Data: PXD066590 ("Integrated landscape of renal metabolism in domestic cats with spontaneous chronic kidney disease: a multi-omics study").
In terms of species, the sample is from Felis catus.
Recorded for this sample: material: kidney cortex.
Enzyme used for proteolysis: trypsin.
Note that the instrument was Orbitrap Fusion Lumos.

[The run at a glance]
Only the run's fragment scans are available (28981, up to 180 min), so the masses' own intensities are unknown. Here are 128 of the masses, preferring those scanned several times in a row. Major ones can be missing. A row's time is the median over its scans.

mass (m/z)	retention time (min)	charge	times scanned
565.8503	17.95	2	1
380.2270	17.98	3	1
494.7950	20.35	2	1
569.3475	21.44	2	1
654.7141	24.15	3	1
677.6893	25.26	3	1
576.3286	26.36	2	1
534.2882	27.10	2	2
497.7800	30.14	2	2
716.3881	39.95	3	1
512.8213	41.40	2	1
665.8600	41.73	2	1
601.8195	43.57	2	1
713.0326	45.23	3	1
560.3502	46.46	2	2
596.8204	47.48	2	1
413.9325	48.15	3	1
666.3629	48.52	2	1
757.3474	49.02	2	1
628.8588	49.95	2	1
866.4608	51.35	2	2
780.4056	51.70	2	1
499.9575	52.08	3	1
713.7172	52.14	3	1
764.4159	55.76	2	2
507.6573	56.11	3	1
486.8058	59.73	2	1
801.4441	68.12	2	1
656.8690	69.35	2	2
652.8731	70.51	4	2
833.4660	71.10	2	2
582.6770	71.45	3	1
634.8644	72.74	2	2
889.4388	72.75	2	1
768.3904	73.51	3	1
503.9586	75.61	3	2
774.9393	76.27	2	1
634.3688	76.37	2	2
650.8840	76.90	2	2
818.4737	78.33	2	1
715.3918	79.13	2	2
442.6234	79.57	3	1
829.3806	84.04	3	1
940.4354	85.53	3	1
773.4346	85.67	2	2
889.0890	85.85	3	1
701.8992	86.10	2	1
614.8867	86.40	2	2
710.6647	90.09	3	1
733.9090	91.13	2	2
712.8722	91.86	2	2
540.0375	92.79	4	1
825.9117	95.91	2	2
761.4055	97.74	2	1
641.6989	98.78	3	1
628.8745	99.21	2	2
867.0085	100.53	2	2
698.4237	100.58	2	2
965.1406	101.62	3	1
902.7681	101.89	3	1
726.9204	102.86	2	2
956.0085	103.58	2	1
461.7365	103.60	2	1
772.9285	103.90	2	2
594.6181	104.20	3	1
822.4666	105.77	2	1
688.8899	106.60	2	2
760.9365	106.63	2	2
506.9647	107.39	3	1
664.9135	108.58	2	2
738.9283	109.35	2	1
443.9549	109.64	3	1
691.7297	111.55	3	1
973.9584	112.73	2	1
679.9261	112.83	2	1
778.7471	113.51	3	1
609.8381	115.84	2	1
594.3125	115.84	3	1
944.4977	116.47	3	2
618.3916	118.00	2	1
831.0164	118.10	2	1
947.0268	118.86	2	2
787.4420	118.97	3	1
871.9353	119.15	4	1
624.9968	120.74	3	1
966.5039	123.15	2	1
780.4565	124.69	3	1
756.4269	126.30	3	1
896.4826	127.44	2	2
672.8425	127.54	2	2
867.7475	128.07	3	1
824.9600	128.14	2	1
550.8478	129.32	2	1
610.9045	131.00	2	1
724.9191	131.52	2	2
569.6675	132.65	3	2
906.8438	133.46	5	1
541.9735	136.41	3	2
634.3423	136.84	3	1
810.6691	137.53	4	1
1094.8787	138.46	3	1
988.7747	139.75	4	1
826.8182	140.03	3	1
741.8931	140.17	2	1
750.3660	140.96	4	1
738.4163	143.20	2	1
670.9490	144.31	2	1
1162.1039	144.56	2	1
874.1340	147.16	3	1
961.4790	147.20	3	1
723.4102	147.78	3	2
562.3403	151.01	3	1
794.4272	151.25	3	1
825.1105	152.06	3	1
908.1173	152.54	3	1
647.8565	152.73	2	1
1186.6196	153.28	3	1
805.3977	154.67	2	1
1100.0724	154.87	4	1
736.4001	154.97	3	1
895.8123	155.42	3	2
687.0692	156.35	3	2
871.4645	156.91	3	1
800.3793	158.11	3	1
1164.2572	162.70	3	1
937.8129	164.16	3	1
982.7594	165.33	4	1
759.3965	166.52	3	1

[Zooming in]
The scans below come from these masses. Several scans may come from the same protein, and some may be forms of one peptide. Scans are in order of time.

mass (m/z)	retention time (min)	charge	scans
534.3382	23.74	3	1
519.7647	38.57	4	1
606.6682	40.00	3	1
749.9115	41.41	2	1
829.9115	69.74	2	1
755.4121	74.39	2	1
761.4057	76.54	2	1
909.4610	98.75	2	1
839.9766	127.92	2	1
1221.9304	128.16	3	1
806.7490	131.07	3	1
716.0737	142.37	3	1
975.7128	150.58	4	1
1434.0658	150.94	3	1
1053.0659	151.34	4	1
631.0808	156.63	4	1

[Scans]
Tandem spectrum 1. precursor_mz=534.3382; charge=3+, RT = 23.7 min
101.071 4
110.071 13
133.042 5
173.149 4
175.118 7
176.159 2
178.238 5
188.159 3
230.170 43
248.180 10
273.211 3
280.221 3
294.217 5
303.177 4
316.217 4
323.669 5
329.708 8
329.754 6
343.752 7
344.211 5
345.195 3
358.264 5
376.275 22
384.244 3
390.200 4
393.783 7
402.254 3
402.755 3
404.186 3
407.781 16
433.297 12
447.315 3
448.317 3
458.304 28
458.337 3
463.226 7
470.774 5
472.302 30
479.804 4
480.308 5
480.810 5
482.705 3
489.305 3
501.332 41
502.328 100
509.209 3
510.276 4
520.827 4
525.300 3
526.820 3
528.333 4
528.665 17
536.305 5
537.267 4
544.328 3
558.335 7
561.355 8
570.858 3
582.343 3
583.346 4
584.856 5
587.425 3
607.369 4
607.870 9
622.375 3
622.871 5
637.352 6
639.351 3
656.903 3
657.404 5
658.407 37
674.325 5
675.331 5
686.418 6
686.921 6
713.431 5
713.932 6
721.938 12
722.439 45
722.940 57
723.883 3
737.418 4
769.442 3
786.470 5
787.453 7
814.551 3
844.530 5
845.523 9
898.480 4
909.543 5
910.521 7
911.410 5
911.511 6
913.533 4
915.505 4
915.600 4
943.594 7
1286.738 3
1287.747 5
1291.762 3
ID: (+229.16)-K(+229.16)VQEPQGK(+229.16)
Reliability: 99%
Marked peaks: 101.071: imm. Q; 230.170: tag ion; 294.217: b1^2+; 329.708: y4^2+; 343.752: b2^2+; 358.264: y1-H2O; 376.275: y1; 407.781: b3^2+; 433.297: y2; 472.302: b4^2+; 520.827: b5^2+; 528.333: precursor-H2O^3+; 528.665: precursor-NH3^3+; 544.328: y3-NH3; 561.355: y3; 584.856: b6^2+; 587.425: b1; 658.407: y4; 769.442: y5-H2O; 787.453: y5; 814.551: b3; 898.480: y6-NH3; 915.505: y6; 915.600: a4; 943.594: b4

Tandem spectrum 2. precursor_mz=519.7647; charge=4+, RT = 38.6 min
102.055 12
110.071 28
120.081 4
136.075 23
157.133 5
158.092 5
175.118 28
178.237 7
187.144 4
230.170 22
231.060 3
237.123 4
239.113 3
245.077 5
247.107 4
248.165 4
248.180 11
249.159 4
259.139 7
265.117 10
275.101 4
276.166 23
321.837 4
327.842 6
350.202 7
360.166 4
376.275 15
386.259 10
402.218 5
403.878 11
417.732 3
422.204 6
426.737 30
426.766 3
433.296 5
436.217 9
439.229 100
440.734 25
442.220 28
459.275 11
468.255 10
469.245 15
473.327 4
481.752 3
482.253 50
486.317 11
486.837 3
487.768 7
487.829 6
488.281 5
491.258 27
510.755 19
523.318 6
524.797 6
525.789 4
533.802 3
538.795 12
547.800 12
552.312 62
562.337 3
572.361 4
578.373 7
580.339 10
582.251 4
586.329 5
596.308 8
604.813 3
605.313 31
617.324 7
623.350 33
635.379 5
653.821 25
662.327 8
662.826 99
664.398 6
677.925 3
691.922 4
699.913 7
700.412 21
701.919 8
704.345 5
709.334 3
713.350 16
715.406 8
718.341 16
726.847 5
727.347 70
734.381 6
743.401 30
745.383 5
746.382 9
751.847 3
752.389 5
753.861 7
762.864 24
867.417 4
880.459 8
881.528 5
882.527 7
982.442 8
ID: (+229.16)-VGHGYHTLDDEALYTR
Reliability: 99%
Marked peaks: 102.055: imm. E; 110.071: imm. H; 136.075: imm. Y; 158.092: y1-NH3; 175.118: y1; 230.170: tag ion; 231.060: DD internal; 237.123: YT-CO internal; 239.113: HT internal; 245.077: DE internal; 247.107: YT-H2O internal; 259.139: y2-NH3; 265.117: YT internal; 276.166: y2; 327.842: b7^3+; 386.259: b2; 403.878: b9^3+; 422.204: y3-NH3; 439.229: y3; 440.734: b6^2+; 442.220: b10^3+; 482.253: b7-H2O^2+; 491.258: b7^2+; 523.318: b3; 538.795: b8-H2O^2+; 547.800: b8^2+; 552.312: y4; 580.339: b4; 596.308: b9-H2O^2+; 605.313: b9^2+; 623.350: y5; 653.821: b10-H2O^2+; 662.826: b10^2+; 715.406: a5; 718.341: b11-H2O^2+; 727.347: b11^2+; 734.381: y6-H2O; 743.401: b5; 752.389: y6; 753.861: b12-H2O^2+; 762.864: b12^2+; 867.417: y7; 880.459: b6; 982.442: y8

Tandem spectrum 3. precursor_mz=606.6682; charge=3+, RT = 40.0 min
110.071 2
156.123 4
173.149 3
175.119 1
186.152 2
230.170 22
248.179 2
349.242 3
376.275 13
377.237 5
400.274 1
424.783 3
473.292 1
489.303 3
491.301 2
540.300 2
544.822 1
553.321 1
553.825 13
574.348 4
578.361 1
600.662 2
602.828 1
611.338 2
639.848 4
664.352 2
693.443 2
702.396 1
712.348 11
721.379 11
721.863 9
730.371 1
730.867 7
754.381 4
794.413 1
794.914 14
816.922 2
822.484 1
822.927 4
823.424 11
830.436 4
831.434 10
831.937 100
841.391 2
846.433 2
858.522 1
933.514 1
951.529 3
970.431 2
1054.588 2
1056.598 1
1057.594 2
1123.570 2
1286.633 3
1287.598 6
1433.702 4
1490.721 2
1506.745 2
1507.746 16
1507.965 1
ID: (+229.16)-FYGDQ(+0.98)EK(+229.16)DK(+229.16)
Reliability: 99%
Marked peaks: 230.170: tag ion; 349.242: a1; 376.275: y1; 377.237: b1; 424.783: y3^2+; 473.292: y2-H2O; 489.303: y4^2+; 491.301: y2; 540.300: b2; 544.822: y5-H2O^2+; 553.825: y5^2+; 600.662: precursor-H2O^3+; 602.828: y6-NH3^2+; 611.338: y6^2+; 639.848: y7^2+; 664.352: b7^2+; 712.348: b4; 721.379: y8^2+; 721.863: b8^2+; 841.391: b5; 970.431: b6

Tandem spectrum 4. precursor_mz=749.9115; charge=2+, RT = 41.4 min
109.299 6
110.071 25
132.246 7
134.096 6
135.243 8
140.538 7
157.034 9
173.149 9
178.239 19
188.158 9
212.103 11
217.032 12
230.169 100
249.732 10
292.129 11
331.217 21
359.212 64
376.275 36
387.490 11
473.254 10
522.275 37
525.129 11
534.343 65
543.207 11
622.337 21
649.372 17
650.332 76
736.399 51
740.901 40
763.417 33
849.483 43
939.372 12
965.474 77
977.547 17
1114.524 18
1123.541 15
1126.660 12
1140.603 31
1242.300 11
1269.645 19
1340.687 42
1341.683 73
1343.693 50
ID: (+229.16)-EYQLSDSAK(+229.16)
Reliability: 99%
Marked peaks: 230.169: tag ion; 292.129: YQ internal; 331.217: a1; 359.212: b1; 376.275: y1; 522.275: b2; 534.343: y3; 622.337: a3; 649.372: y4; 650.332: b3; 736.399: y5; 740.901: precursor-H2O^2+; 763.417: b4; 849.483: y6; 965.474: b6; 977.547: y7; 1123.541: b8; 1140.603: y8

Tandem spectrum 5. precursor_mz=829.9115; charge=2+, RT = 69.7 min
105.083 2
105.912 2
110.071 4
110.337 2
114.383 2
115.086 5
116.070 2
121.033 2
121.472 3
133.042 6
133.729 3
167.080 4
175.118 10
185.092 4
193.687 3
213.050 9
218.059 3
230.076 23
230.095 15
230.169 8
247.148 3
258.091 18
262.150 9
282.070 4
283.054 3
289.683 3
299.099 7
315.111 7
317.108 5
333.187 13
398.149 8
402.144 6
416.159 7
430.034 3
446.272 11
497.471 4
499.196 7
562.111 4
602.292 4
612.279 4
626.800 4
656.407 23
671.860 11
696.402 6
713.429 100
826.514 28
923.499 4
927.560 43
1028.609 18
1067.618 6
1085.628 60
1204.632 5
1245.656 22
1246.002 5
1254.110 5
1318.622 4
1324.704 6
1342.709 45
ID: no peptide assigned

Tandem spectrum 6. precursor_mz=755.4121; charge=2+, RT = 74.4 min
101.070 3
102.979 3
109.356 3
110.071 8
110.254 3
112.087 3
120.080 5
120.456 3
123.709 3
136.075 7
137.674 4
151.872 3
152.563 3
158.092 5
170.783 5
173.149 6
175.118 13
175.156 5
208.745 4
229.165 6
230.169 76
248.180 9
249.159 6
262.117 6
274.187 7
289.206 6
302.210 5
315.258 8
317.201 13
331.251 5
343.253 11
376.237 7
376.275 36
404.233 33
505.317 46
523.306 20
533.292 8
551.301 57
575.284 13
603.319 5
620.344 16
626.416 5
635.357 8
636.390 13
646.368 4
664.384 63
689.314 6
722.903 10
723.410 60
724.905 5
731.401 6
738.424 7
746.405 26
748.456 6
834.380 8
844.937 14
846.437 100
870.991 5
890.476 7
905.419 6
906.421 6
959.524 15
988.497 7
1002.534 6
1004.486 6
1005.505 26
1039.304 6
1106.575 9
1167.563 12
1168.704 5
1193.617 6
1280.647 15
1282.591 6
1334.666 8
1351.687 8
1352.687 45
ID: (+229.16)-SSFLPEDEK(+229.16)
Reliability: 99%
Marked peaks: 120.080: imm. F; 230.169: tag ion; 289.206: a1; 317.201: b1; 376.237: a2; 376.275: y1; 404.233: b2; 505.317: y2; 523.306: a3; 533.292: b3-H2O; 551.301: b3; 603.319: y3-NH3; 620.344: y3; 636.390: a4; 646.368: b4-H2O; 664.384: b4; 746.405: precursor-H2O^2+; 846.437: y5; 890.476: b6; 959.524: y6; 1005.505: b7; 1193.617: y8

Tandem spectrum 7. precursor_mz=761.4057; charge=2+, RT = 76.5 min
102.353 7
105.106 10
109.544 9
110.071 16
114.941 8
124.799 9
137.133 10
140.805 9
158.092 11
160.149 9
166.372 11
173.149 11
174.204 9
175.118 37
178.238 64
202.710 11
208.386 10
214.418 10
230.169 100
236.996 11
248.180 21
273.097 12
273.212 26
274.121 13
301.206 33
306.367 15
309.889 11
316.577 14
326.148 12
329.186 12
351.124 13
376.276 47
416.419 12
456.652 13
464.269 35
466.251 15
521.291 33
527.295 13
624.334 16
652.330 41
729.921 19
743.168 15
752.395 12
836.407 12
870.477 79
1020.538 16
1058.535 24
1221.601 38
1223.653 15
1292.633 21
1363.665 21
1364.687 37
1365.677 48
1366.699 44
ID: (+229.16)-AYGMPSLAAAGQR
Reliability: 99%
Marked peaks: 158.092: y1-NH3; 175.118: y1; 230.169: tag ion; 273.212: a1; 301.206: b1; 464.269: b2; 521.291: b3; 624.334: a4; 652.330: b4; 752.395: precursor-H2O^2+; 836.407: b6; 870.477: y9; 1020.538: b8; 1058.535: y11; 1221.601: y12

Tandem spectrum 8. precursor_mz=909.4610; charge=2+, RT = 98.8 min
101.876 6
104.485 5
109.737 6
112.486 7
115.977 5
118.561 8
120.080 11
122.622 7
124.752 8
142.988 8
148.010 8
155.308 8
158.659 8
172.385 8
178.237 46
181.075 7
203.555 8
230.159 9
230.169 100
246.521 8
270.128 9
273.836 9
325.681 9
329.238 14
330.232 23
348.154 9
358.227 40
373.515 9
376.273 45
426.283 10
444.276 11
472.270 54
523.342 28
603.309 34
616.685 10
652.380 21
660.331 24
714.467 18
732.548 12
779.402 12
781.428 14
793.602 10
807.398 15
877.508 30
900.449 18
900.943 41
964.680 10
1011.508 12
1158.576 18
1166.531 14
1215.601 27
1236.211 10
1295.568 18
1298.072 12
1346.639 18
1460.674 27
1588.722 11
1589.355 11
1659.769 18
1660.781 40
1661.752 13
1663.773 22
ID: (+229.16)-QNMGFTEEEFK(+229.16)
Reliability: 99%
Marked peaks: 120.080: imm. F; 230.169: tag ion; 330.232: a1; 358.227: b1; 376.273: y1; 444.276: a2; 472.270: b2; 523.342: y2; 603.309: b3; 652.380: y3; 660.331: b4; 779.402: a5; 781.428: y4; 807.398: b5; 900.449: precursor-H2O^2+; 900.943: precursor-NH3^2+; 1011.508: y6; 1158.576: y7; 1166.531: b8; 1215.601: y8; 1295.568: b9; 1346.639: y9; 1460.674: y10

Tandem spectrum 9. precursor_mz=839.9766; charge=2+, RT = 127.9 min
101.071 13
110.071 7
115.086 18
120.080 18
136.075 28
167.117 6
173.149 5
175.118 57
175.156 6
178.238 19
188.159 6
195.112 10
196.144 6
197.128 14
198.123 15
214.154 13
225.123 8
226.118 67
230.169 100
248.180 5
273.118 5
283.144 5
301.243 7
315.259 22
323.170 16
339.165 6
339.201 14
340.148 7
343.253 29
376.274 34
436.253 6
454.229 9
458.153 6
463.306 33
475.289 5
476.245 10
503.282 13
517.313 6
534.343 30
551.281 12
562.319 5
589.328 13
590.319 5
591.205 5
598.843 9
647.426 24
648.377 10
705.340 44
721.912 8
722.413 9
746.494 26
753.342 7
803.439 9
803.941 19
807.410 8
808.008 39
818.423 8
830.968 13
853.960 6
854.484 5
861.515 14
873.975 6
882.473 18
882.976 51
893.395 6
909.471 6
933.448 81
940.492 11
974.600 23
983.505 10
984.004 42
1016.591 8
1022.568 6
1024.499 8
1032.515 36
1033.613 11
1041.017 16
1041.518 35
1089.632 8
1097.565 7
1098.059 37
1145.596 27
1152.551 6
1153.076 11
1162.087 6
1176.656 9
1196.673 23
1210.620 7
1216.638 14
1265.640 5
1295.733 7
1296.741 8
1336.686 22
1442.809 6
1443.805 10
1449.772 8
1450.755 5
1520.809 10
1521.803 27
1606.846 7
ID: (+229.16)-IC(+57.02)SDLDVLASK(+229.16)
Reliability: 99%
Marked peaks: 230.169: tag ion; 315.259: a1; 343.253: b1; 376.274: y1; 463.306: y2; 475.289: a2; 503.282: b2; 517.313: y3-NH3; 534.343: y3; 562.319: a3; 590.319: b3; 647.426: y4; 705.340: b4; 746.494: y5; 818.423: b5; 830.968: precursor-H2O^2+; 861.515: y6; 933.448: b6; 974.600: y7; 1032.515: b7; 1089.632: y8; 1145.596: b8; 1176.656: y9; 1216.638: b9; 1336.686: y10

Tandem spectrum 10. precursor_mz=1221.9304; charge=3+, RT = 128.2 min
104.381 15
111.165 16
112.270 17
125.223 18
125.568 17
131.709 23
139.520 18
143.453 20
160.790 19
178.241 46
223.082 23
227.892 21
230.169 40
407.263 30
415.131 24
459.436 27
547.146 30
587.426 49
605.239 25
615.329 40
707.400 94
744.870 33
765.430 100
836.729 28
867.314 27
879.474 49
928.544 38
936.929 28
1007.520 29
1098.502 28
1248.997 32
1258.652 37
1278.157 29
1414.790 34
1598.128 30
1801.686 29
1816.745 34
ID: (+229.16)-K(+229.16)PEDWDEEM(+15.99)DGEWEPPVIQNPEYK(+229.16)
Reliability: 90%
Marked peaks: 230.169: tag ion; 407.263: b3^2+; 587.426: b1; 615.329: b6^2+; 707.400: y10^2+; 765.430: y4; 879.474: y5; 928.544: b4; 1007.520: y6

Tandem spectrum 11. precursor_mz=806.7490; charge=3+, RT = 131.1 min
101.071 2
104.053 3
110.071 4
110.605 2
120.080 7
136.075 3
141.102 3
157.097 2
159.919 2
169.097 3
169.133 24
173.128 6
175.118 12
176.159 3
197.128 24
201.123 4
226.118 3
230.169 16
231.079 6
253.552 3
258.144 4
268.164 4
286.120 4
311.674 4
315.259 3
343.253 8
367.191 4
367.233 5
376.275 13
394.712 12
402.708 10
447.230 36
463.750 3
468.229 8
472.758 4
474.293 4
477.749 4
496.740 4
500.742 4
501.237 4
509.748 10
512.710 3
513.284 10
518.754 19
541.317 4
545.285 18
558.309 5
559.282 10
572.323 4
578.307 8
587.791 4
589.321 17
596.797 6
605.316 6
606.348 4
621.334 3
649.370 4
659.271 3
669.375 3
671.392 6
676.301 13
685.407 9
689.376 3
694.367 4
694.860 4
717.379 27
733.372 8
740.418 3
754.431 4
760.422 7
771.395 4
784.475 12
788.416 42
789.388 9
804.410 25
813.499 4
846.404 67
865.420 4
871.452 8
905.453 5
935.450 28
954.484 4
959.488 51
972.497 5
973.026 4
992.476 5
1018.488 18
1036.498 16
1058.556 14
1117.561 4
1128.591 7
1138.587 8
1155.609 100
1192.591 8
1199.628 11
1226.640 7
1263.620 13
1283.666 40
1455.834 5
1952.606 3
ID: (+229.16)-IMDQAM(+15.99)TVGAPVIGLNDSGGAR
Reliability: 98%
Marked peaks: 101.071: imm. Q; 104.053: imm. M; 141.102: AP-CO internal; 157.097: VG internal; 169.097: AP internal; 169.133: PV-CO internal; 173.128: TV-CO internal; 175.118: y1; 197.128: PV internal; 201.123: TV internal; 226.118: GAP internal; 230.169: tag ion; 258.144: TVG internal; 268.164: APV internal; 315.259: a1; 343.253: b1; 367.233: PVIG internal; 447.230: y5; 474.293: b2; 578.307: y12^2+; 589.321: b3; 605.316: y13-NH3^2+; 659.271: y7-NH3; 676.301: y7; 717.379: b4; 760.422: a5; 771.395: b5-NH3; 788.416: b5; 789.388: y8; 846.404: y9; 871.452: b6-CH4SO; 935.450: b6; 959.488: y10; 972.497: b7-CH4SO; 1018.488: b7-H2O; 1036.498: b7; 1058.556: y11; 1117.561: b8-H2O; 1128.591: b9-CH4SO; 1138.587: y12-NH3; 1155.609: y12; 1192.591: b9; 1199.628: b10-CH4SO; 1226.640: y13; 1263.620: b10; 1283.666: y14

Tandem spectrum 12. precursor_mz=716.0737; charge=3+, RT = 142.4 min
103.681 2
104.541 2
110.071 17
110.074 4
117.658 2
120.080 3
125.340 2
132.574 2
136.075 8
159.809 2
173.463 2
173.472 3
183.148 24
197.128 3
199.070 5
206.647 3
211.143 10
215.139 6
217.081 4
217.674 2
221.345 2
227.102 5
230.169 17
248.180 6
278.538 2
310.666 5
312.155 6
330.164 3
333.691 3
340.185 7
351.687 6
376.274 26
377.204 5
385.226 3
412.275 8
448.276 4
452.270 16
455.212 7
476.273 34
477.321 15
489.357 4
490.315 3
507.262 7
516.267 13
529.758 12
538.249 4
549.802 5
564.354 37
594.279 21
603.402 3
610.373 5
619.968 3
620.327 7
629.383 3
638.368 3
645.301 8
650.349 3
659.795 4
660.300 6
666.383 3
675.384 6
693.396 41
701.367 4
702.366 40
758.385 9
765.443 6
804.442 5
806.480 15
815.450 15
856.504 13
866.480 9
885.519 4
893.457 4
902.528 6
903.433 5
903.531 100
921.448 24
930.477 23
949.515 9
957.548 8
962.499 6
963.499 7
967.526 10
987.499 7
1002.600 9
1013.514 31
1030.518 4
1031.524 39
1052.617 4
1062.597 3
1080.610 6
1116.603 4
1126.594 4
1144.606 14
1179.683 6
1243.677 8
ID: (+229.16)-M(+15.99)VPELDTIVPLESTK(+229.16)
Reliability: 99%
Marked peaks: 183.148: PL-CO internal; 197.128: VP internal; 199.070: DT-H2O internal; 211.143: PL internal; 215.139: TI internal; 217.081: DT internal; 227.102: PE internal; 230.169: tag ion; 312.155: LDT-H2O internal; 330.164: LDT internal; 340.185: PEL internal; 376.274: y1; 377.204: b1; 412.275: b2-CH4SO; 448.276: a2; 452.270: y6^2+; 455.212: PELD internal; 476.273: b2; 477.321: y2; 564.354: y3; 638.368: b4-CH4SO; 666.383: y10^2+; 675.384: y4-H2O; 693.396: y4; 702.366: b4; 806.480: y5; 815.450: b5; 866.480: b6-CH4SO; 903.531: y6; 930.477: b6; 967.526: b7-CH4SO; 1002.600: y7; 1013.514: b7-H2O; 1031.524: b7; 1080.610: b8-CH4SO; 1126.594: b8-H2O; 1144.606: b8; 1179.683: b9-CH4SO; 1243.677: b9

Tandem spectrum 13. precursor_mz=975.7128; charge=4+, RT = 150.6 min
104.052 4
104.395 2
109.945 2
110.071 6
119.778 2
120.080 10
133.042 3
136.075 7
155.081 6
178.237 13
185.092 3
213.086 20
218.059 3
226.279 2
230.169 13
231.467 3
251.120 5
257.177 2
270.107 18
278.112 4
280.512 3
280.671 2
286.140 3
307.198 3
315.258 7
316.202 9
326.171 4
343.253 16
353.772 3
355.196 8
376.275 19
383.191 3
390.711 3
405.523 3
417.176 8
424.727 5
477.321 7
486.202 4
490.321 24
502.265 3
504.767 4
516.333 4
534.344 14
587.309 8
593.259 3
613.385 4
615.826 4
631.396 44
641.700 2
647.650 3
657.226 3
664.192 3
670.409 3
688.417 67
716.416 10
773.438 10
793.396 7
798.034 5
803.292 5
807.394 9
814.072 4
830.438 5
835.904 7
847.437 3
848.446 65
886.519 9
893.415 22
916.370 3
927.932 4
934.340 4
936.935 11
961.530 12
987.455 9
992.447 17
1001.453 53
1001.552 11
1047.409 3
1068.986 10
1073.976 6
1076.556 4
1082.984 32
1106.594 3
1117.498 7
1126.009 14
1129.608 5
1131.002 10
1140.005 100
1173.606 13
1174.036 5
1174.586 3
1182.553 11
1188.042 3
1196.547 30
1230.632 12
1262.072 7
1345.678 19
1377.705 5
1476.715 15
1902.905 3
ID: (+229.16)-LFPEGLDQTDMHGDSEYNIMFGPDIC(+57.02)GPGTK(+229.16)
Reliability: 99%
Marked peaks: 104.052: imm. M; 110.071: imm. H; 120.080: imm. F; 133.042: imm. C(cam); 136.075: imm. Y; 155.081: GP internal; 185.092: PD-CO internal; 213.086: PD internal; 218.059: C(+57.02)G internal; 230.169: tag ion; 270.107: GPD internal; 278.112: YN internal; 286.140: GLD internal; 307.198: y4-H2O^2+; 315.258: a1; 316.202: y4^2+; 326.171: PDI internal; 343.253: b1; 376.275: y1; 383.191: GPDI internal; 417.176: FGPD internal; 424.727: y6^2+; 477.321: y2; 486.202: PDIC(+57.02) internal; 490.321: b2; 516.333: y3-H2O; 534.344: y3; 587.309: y9^2+; 613.385: y4-H2O; 631.396: y4; 670.409: y5-H2O; 688.417: y5; 716.416: b4; 773.438: b5; 807.394: b12^2+; 830.438: y6-H2O; 835.904: b13^2+; 848.446: y6; 886.519: b6; 893.415: b14^2+; 927.932: b15-H2O^2+; 936.935: b15^2+; 961.530: y7; 992.447: b16-H2O^2+; 1001.453: b16^2+; 1001.552: b7; 1073.976: b17-H2O^2+; 1076.556: y8; 1082.984: b17^2+; 1129.608: b8; 1131.002: b18-H2O^2+; 1140.005: b18^2+; 1173.606: y9; 1188.042: b19-NH3^2+; 1196.547: b19^2+; 1262.072: b20^2+; 1345.678: b10; 1377.705: y11; 1476.715: b11

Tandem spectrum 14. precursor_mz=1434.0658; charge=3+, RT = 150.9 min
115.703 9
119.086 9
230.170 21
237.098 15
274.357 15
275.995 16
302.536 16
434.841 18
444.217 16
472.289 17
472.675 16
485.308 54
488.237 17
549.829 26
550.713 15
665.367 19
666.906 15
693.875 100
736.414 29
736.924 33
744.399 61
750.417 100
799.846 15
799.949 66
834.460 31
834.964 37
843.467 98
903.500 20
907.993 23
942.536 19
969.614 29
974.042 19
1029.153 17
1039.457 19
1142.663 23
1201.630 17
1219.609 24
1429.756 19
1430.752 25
ID: (+229.16)-IGK(+229.16)PDEC(+57.02)AGIVSFLC(+57.02)SEDASYITGETVVVGGGTPSRL
Reliability: 90%
Marked peaks: 230.170: tag ion; 472.289: y4; 485.308: b5^2+; 549.829: b6^2+; 665.367: b8^2+; 693.875: b9^2+; 744.399: y8; 750.417: b10^2+; 799.949: b11^2+; 834.460: b12-H2O^2+; 834.964: b12-NH3^2+; 843.467: y9; 907.993: b13-H2O^2+; 942.536: y10; 969.614: b5; 1142.663: y12; 1429.756: y15; 1430.752: y15 M+1

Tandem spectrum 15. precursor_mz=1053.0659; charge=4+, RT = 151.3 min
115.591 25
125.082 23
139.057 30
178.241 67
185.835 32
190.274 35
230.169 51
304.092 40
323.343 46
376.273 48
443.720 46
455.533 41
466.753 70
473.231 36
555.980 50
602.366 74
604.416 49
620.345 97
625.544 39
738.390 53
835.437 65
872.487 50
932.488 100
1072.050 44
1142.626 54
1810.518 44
ID: (+229.16)-LEVSVDGLTLSPDPEERPGAEGAPLLPPPLPPPSPPGAGR with an M+1 precursor
Reliability: 60%
Marked peaks: 230.169: tag ion; 466.753: y10^2+; 620.345: y13^2+; 738.390: y8; 835.437: y9; 872.487: b6; 932.488: y10; 1142.626: y12

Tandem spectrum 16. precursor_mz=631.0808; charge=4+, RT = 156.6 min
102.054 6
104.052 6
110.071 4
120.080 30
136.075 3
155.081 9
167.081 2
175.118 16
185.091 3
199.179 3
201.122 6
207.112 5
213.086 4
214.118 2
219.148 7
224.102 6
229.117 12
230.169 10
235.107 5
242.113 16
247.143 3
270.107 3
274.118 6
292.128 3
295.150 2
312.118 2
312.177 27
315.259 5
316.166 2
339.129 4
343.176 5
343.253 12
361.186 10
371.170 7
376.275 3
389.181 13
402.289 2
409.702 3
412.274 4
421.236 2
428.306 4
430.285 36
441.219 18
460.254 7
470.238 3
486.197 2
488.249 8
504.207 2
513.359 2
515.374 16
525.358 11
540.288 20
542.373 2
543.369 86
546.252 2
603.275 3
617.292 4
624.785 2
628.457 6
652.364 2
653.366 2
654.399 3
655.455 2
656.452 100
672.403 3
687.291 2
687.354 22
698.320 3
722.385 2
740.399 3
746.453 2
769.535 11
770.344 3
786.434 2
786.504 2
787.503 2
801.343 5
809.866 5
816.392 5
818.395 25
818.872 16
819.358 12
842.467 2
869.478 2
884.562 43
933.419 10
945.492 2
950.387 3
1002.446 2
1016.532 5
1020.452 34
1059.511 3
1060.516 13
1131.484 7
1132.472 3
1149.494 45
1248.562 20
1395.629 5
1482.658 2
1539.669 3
ID: (+229.16)-ISLLLDPGSFVESDMFVEHR with an M+1 precursor
Reliability: 99%
Marked peaks: 102.054: imm. E; 104.052: imm. M; 110.071: imm. H; 120.080: imm. F; 155.081: PG internal; 175.118: y1; 185.091: DP-CO internal; 201.122: SL internal; 207.112: SF-CO internal; 213.086: DP internal; 219.148: FV-CO internal; 224.102: PGS-H2O internal; 229.117: LD internal; 230.169: tag ion; 235.107: SF internal; 242.113: PGS internal; 247.143: FV internal; 270.107: DPG internal; 274.118: GSF-H2O internal; 292.128: GSF internal; 295.150: y2-NH3; 312.177: y2; 315.259: a1; 343.253: b1; 389.181: PGSF internal; 402.289: a2; 409.702: y6^2+; 412.274: b2-H2O; 430.285: b2; 441.219: y3; 488.249: PGSFV internal; 515.374: a3; 525.358: b3-H2O; 540.288: y4; 543.369: b3; 546.252: y14^3+; 617.292: PGSFVE internal; 624.785: y10^2+; 628.457: a4; 656.452: b4; 687.354: y5; 698.320: y11^2+; 769.535: b5; 770.344: y13^2+; 809.866: y14-H2O^2+; 818.395: y6; 818.872: y14^2+; 884.562: b6; 933.419: y7; 1002.446: y8-H2O; 1020.452: y8; 1131.484: y9-H2O; 1132.472: y9-NH3; 1149.494: y9; 1248.562: y10; 1395.629: y11; 1482.658: y12

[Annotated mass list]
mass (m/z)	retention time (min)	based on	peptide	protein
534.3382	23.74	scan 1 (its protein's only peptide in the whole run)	(+229.16)-K(+229.16)VQEPQGK(+229.16)	VKORC1 (rests on one peptide)
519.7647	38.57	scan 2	(+229.16)-VGHGYHTLDDEALYTR	ADA
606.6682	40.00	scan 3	(+229.16)-FYGDQ(+0.98)EK(+229.16)DK(+229.16)	CALR
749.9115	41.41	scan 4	(+229.16)-EYQLSDSAK(+229.16)	GNA11
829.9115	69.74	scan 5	unknown	-
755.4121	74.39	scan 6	(+229.16)-SSFLPEDEK(+229.16)	ADA
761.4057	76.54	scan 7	(+229.16)-AYGMPSLAAAGQR	ADA
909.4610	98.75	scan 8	(+229.16)-QNMGFTEEEFK(+229.16)	ADA
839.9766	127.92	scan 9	(+229.16)-IC(+57.02)SDLDVLASK(+229.16)	PCCB
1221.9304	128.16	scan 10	(+229.16)-K(+229.16)PEDWDEEM(+15.99)DGEWEPPVIQNPEYK(+229.16)	CALR
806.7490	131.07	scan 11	(+229.16)-IMDQAM(+15.99)TVGAPVIGLNDSGGAR	PCCB
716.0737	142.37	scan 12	(+229.16)-M(+15.99)VPELDTIVPLESTK(+229.16)	PCCB
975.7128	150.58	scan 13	(+229.16)-LFPEGLDQTDMHGDSEYNIMFGPDIC(+57.02)GPGTK(+229.16)	CALR
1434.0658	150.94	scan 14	(+229.16)-IGK(+229.16)PDEC(+57.02)AGIVSFLC(+57.02)SEDASYITGETVVVGGGTPSRL	a variant or close relative of Dehydrogenase/reductase SDR family member 4 (A0ABI7ZW35)
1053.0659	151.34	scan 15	(+229.16)-LEVSVDGLTLSPDPEERPGAEGAPLLPPPLPPPSPPGAGR with an M+1 precursor (uncertain)	ACBD3, if the peptide is right
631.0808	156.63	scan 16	(+229.16)-ISLLLDPGSFVESDMFVEHR with an M+1 precursor	PCCB

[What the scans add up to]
- Scans 2, 6, 7 and 8: 4 peptides of Adenosine deaminase (ADA, A0ABI7YI20). These scans cover residues 236-251, 313-323, 332-340 and 350-362 of its 363 residues.
- Scans 3, 10 and 13: 3 peptides of Calreticulin (CALR, A0ABI8ARZ6). These scans cover residues 56-64, 112-142 and 249-272 of its 417 residues.
- Scans 9, 11, 12 and 16: 4 peptides of Propionyl-CoA carboxylase beta chain, mitochondrial (PCCB, A0ABI7ZI80). These scans cover residues 70-89, 144-165, 298-312 and 515-525 of its 539 residues.